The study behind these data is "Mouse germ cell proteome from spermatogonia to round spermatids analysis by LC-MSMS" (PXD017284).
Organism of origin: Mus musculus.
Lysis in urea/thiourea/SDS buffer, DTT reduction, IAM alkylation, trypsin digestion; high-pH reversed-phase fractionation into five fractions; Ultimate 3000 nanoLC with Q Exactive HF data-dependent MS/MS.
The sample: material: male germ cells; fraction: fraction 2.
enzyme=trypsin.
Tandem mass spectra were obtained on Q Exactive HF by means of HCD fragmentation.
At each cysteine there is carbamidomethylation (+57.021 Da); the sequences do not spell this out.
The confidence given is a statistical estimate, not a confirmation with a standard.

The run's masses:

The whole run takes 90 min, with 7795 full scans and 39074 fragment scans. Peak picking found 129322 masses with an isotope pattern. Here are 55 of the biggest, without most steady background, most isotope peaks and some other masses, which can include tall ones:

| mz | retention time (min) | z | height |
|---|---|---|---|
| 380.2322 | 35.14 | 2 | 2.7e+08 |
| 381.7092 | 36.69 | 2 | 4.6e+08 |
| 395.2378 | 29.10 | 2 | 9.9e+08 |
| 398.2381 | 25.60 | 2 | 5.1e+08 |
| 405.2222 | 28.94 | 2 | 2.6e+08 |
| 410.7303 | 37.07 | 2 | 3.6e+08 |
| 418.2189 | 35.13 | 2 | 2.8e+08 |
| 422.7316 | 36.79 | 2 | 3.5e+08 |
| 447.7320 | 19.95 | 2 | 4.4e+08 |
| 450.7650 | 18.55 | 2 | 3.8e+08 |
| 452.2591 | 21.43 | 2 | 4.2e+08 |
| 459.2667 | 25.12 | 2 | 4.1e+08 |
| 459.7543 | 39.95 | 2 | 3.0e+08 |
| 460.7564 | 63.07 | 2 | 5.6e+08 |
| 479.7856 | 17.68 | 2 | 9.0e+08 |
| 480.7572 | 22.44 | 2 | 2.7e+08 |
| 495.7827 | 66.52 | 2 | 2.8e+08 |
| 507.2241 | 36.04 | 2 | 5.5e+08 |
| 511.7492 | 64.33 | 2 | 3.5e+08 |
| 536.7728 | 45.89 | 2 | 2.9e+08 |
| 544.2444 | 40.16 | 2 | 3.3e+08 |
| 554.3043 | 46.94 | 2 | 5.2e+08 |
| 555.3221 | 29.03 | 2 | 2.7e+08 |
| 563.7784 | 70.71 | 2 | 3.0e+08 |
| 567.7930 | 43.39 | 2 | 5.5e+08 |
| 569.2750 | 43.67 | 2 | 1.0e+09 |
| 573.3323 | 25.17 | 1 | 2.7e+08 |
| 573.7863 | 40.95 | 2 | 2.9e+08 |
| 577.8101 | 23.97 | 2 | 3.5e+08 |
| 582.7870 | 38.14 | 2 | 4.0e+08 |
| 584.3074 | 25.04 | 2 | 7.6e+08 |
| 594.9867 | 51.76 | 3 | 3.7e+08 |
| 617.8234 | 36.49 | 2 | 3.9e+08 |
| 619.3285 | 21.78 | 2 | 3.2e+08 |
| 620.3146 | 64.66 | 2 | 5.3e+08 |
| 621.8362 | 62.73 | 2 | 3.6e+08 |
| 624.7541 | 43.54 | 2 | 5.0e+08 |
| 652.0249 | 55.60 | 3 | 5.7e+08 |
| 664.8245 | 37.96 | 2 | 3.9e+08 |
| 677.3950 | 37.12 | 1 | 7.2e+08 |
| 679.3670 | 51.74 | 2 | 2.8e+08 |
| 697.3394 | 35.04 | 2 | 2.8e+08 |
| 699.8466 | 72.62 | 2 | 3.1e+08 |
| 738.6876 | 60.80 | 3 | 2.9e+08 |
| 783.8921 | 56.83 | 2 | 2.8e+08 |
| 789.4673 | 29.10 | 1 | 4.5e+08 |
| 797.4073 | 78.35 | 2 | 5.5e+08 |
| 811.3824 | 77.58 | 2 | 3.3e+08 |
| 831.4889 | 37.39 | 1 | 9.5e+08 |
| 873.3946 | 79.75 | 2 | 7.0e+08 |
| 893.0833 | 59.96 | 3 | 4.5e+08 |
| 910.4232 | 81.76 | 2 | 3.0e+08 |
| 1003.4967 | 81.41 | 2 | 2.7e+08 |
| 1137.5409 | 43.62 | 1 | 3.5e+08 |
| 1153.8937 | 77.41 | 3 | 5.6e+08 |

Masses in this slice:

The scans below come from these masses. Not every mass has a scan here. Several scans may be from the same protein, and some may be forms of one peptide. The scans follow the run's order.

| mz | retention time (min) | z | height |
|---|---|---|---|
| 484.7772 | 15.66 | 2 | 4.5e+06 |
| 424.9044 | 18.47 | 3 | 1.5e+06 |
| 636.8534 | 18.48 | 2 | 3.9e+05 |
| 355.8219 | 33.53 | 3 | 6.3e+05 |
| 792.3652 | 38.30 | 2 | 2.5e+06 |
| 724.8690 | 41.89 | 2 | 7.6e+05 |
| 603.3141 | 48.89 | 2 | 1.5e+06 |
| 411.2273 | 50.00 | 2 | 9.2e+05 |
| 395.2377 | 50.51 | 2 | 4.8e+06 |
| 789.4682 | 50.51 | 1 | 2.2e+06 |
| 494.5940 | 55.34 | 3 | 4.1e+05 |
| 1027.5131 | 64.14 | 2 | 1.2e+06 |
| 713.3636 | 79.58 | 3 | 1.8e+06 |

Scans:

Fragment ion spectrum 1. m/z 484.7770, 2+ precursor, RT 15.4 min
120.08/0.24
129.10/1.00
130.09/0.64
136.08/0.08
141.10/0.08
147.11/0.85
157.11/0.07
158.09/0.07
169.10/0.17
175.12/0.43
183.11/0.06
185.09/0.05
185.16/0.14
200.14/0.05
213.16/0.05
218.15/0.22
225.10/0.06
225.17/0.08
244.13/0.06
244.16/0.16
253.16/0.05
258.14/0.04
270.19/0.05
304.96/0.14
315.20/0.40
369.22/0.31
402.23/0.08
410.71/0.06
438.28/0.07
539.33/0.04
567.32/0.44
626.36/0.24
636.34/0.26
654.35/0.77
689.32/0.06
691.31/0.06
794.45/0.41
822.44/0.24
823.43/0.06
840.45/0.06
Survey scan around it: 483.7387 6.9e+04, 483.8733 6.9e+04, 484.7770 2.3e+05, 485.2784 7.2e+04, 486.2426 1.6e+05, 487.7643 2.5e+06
Best match: RLPAESPAK 99%
Peak annotations: 129.10 = y1-H2O, 130.09 = y1-NH3, 141.10 = internal PA-CO, 147.11 = y1, 169.10 = internal PA, 185.09 = internal SP, 200.14 = y2-H2O, 218.15 = y2, 253.16 = b2-NH3, 270.19 = b2, 315.20 = y3, 402.23 = y4, 438.28 = b4, 539.33 = a5, 567.32 = b5, 626.36 = a6, 636.34 = b6-H2O, 654.35 = b6, 794.45 = a8, 822.44 = b8

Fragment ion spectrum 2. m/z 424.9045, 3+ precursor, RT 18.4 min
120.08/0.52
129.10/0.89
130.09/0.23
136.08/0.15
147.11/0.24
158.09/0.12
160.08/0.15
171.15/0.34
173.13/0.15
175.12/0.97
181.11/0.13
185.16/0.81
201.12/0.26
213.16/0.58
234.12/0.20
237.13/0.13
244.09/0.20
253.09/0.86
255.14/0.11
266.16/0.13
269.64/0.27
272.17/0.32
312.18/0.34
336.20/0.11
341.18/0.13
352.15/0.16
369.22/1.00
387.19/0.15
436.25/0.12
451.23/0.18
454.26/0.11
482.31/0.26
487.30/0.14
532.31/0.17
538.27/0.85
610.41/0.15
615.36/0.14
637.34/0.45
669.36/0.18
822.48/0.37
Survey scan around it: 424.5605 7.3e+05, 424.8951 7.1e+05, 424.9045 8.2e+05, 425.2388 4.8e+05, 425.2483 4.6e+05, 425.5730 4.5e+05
Best match: VVHDPDKLPPR 99%
Peak annotations: 158.09 = y1-NH3, 171.15 = a2, 175.12 = y1, 255.14 = y2-NH3, 272.17 = y2, 336.20 = b3, 341.18 = internal PDK, 369.22 = y3, 451.23 = b4, 454.26 = internal PDKL, 482.31 = y4, 610.41 = y5, 822.48 = y7

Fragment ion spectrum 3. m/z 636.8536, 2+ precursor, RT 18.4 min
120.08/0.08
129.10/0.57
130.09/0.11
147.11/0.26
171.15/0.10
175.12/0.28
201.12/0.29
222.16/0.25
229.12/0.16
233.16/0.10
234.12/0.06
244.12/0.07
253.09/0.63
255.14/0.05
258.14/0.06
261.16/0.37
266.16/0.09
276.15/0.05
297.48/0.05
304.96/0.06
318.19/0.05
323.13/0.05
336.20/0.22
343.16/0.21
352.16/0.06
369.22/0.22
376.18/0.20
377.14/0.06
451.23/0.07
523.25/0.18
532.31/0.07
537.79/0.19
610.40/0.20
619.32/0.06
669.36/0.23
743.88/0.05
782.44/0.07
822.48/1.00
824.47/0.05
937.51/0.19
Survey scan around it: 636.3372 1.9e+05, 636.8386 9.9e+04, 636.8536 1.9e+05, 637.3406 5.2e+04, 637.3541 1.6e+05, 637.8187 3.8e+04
Same neutral mass as scan 2, at another charge and at about the same time. Shared peaks include scan 2's b3, b4, y1, y3, y5 and y7.
Best match: VVHDPDKLPPR 99%
Peak annotations: 171.15 = a2, 175.12 = y1, 255.14 = y2-NH3, 318.19 = b3-H2O, 336.20 = b3, 369.22 = y3, 451.23 = b4, 537.79 = y9²⁺, 610.40 = y5, 822.48 = y7, 937.51 = y8

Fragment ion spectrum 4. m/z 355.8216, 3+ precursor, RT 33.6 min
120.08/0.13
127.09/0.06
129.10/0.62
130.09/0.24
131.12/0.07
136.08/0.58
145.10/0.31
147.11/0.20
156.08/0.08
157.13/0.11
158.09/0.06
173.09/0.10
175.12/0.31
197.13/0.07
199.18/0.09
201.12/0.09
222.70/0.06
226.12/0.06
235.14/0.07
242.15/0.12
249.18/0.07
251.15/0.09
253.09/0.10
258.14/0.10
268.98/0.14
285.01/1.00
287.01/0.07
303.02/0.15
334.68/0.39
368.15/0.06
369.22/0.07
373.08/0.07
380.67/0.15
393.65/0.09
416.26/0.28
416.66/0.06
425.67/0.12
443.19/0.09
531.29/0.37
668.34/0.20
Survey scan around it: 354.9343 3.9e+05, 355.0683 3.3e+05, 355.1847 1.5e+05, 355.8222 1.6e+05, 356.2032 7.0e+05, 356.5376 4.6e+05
Best match: unidentified

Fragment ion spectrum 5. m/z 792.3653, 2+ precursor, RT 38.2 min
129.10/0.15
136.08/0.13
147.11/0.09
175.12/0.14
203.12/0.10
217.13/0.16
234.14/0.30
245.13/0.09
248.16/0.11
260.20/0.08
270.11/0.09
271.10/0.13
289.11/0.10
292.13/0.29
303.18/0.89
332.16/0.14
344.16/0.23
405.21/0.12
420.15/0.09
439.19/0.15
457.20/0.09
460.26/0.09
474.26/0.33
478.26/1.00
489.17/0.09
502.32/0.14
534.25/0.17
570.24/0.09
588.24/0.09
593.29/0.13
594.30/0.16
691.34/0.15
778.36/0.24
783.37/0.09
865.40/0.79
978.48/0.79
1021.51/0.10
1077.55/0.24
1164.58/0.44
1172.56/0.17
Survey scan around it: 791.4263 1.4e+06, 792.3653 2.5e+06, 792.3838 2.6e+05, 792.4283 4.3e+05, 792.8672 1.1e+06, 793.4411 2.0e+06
Best match: SGSGMSVISSSSVDQR 99%
Peak annotations: 175.12 = y1, 271.10 = b4-H2O, 289.11 = b4, 303.18 = y2, 420.15 = b5, 489.17 = b6-H2O, 588.24 = b7-H2O, 691.34 = y6, 778.36 = y7, 865.40 = y8, 978.48 = y9, 1077.55 = y10, 1164.58 = y11

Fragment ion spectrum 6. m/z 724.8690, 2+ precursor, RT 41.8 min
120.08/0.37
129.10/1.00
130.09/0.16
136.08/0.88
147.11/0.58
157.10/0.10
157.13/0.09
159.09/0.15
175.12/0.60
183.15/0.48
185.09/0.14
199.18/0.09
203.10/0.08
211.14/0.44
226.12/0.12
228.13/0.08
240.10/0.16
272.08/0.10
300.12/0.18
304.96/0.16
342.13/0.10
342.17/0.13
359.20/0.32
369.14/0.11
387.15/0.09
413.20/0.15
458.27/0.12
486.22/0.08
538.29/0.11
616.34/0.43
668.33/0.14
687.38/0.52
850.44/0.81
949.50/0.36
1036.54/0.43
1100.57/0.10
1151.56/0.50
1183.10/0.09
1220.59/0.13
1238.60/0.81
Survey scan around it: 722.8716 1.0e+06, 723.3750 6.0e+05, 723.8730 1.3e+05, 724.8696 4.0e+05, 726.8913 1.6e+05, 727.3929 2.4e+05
Best match: LPSN(+0.98)SVYAGTVPSR 99%
Peak annotations: 136.08 = imm Y, 157.10 = internal PS-CO, 175.12 = y1, 183.15 = a2, 185.09 = internal PS, 211.14 = b2, 300.12 = internal PSN(+0.98), 342.17 = y3-NH3, 359.20 = y3, 387.15 = internal PSN(+0.98)S, 413.20 = b4, 458.27 = y4, 486.22 = internal PSN(+0.98)SV, 616.34 = y6, 668.33 = y13²⁺, 687.38 = y7, 850.44 = y8, 949.50 = y9, 1036.54 = y10, 1151.56 = y11, 1220.59 = y12-H2O, 1238.60 = y12

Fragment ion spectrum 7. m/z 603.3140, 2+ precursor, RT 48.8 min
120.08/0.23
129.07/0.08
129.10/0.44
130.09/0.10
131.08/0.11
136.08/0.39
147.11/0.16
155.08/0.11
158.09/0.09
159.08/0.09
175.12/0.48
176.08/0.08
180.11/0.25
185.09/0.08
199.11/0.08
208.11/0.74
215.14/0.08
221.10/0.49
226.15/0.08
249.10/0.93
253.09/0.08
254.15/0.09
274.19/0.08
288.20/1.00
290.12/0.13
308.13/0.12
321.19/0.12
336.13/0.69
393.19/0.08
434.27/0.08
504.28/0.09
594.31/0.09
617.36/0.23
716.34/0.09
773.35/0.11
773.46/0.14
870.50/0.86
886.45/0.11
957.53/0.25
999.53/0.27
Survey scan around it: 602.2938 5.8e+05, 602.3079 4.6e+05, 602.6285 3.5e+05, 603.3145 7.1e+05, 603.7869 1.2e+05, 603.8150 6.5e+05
Best match: (-17.03)-QHSPGVLTDLR 99%
Peak annotations: 155.08 = internal PG, 158.09 = y1-NH3, 175.12 = y1, 185.09 = internal SP, 215.14 = internal LT, 221.10 = a2, 249.10 = b2, 254.15 = internal PGV, 288.20 = y2, 308.13 = a3, 336.13 = b3, 504.28 = y4, 594.31 = precursor-H2O²⁺, 617.36 = y5, 773.46 = y7, 870.50 = y8, 957.53 = y9

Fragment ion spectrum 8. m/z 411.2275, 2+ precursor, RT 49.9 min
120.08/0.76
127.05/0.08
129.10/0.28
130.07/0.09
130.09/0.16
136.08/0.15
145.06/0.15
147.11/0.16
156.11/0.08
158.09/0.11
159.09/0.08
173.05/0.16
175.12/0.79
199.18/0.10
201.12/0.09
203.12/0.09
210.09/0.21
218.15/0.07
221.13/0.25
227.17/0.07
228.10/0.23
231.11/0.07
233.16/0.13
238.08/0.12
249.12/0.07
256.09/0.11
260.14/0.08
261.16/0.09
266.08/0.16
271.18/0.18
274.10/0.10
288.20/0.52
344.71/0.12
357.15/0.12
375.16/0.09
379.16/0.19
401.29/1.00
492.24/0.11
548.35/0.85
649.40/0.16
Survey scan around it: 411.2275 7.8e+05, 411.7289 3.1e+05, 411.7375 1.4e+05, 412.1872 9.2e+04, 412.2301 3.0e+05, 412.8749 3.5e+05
Best match: DGTFLLR 70%; else DGTFLIR 25%
Peak annotations (top candidate): 120.08 = imm F, 145.06 = a2, 158.09 = y1-NH3, 173.05 = b2, 175.12 = y1, 199.18 = internal LL-CO, 221.13 = internal TF-CO, 227.17 = internal LL, 231.11 = internal TF-H2O, 233.16 = internal FL-CO, 249.12 = internal TF, 256.09 = b3-H2O, 261.16 = internal FL, 271.18 = y2-NH3, 274.10 = b3, 288.20 = y2, 344.71 = y6-H2O²⁺, 401.29 = y3, 548.35 = y4, 649.40 = y5

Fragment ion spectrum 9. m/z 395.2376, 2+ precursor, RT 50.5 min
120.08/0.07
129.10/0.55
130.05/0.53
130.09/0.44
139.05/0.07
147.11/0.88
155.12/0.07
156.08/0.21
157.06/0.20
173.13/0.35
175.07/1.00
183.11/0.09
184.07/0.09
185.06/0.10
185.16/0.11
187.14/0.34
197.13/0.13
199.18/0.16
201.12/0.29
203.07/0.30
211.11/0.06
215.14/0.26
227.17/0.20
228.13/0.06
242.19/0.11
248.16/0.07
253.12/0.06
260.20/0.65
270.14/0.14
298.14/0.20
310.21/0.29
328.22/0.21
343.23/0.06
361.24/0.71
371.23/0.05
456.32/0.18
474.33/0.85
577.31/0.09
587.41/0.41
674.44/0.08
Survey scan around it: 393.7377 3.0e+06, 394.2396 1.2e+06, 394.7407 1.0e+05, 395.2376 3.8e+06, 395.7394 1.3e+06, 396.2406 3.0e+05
Best match: DSLLTLK 99%
Peak annotations: 129.10 = y1-H2O, 130.09 = y1-NH3, 147.11 = y1, 173.13 = internal SL-CO, 175.07 = a2, 183.11 = internal SL-H2O, 185.06 = b2-H2O, 187.14 = internal LT-CO, 197.13 = internal LT-H2O, 199.18 = internal LL-CO, 201.12 = internal SL, 203.07 = b2, 215.14 = internal LT, 227.17 = internal LL, 242.19 = y2-H2O, 260.20 = y2, 298.14 = b3-H2O, 310.21 = internal LLT-H2O, 328.22 = internal LLT, 343.23 = y3-H2O, 361.24 = y3, 456.32 = y4-H2O, 474.33 = y4, 587.41 = y5, 674.44 = y6

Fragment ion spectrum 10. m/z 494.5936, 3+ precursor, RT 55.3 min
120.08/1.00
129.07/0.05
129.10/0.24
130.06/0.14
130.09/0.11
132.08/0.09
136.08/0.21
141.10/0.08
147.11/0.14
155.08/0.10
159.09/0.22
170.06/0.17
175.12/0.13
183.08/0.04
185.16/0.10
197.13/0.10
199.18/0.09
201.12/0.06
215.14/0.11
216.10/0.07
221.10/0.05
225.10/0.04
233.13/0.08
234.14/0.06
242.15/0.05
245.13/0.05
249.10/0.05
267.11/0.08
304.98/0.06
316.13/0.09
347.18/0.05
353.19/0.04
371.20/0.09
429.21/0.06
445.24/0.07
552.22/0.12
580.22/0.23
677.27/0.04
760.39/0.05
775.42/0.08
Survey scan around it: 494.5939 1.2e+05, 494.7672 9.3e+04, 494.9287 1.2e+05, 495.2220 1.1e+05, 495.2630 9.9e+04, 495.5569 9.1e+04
Best match: WELIQAQELHSK 90%
Peak annotations: 129.10 = y1-H2O, 130.09 = y1-NH3, 147.11 = y1, 159.09 = imm W, 234.14 = y2, 316.13 = b2, 353.19 = y3-H2O, 371.20 = y3, 429.21 = b3

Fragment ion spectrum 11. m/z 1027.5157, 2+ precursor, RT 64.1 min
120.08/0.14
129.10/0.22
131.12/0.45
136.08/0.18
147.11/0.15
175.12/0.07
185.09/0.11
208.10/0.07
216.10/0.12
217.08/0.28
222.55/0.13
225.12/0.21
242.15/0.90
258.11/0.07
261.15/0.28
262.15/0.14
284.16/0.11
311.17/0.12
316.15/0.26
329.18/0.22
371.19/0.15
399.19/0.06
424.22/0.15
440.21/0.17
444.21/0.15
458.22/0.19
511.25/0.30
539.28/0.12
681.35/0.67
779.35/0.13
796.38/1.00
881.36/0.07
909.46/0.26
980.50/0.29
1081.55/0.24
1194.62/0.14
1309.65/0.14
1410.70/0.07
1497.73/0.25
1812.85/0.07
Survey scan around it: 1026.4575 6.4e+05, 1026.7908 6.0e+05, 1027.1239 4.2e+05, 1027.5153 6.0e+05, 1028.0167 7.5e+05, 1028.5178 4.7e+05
Best match: LQSEVSTDLTAIN(+0.98)GLSYNK 99%
Peak annotations: 129.10 = y1-H2O, 136.08 = imm Y, 147.11 = y1, 216.10 = internal QS, 217.08 = internal SE, 225.12 = b2-NH3, 242.15 = b2, 261.15 = y2, 311.17 = b3-H2O, 316.15 = internal SEV, 329.18 = b3, 424.22 = y3, 440.21 = b4-H2O, 444.21 = internal QSEV, 458.22 = b4, 511.25 = y4, 539.28 = b5-H2O, 681.35 = y6, 779.35 = y7-NH3, 796.38 = y7, 909.46 = y8, 980.50 = y9, 1081.55 = y10, 1194.62 = y11, 1309.65 = y12, 1410.70 = y13, 1497.73 = y14, 1812.85 = y17

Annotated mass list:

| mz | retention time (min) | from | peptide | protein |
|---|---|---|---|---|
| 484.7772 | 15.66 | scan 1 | RLPAESPAK | Dicer1 |
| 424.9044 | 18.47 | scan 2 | VVHDPDKLPPR | Oxa1l |
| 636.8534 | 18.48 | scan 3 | VVHDPDKLPPR | Oxa1l |
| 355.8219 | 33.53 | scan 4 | unknown | - |
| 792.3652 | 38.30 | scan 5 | SGSGMSVISSSSVDQR | Itsn1 |
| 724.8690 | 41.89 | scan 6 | LPSN(+0.98)SVYAGTVPSR | Mavs |
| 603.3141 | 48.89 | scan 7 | (-17.03)-QHSPGVLTDLR | Dicer1 |
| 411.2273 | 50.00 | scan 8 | DGTFLLR (I or L uncertain) | Stat5b (or a close relative) |
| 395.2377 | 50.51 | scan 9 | DSLLTLK | Itsn1 |
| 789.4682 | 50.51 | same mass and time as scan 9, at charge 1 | DSLLTLK | Itsn1 |
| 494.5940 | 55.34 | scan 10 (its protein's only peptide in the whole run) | WELIQAQELHSK | Syne2 (rests on one peptide) |
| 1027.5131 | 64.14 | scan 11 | LQSEVSTDLTAIN(+0.98)GLSYNK | Dicer1 |
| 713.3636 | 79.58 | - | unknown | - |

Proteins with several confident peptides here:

- Scans 1, 7 and 11: 3 peptides of Endoribonuclease Dicer (Dicer1, Q8R418). These scans cover residues 1155-1182 and 1720-1730 of its 1916 residues.
- Scans 5 and 9: 2 peptides of Intersectin-1 (Itsn1, Q9Z0R4). These scans cover residues 313-328 and 562-568 of its 1714 residues.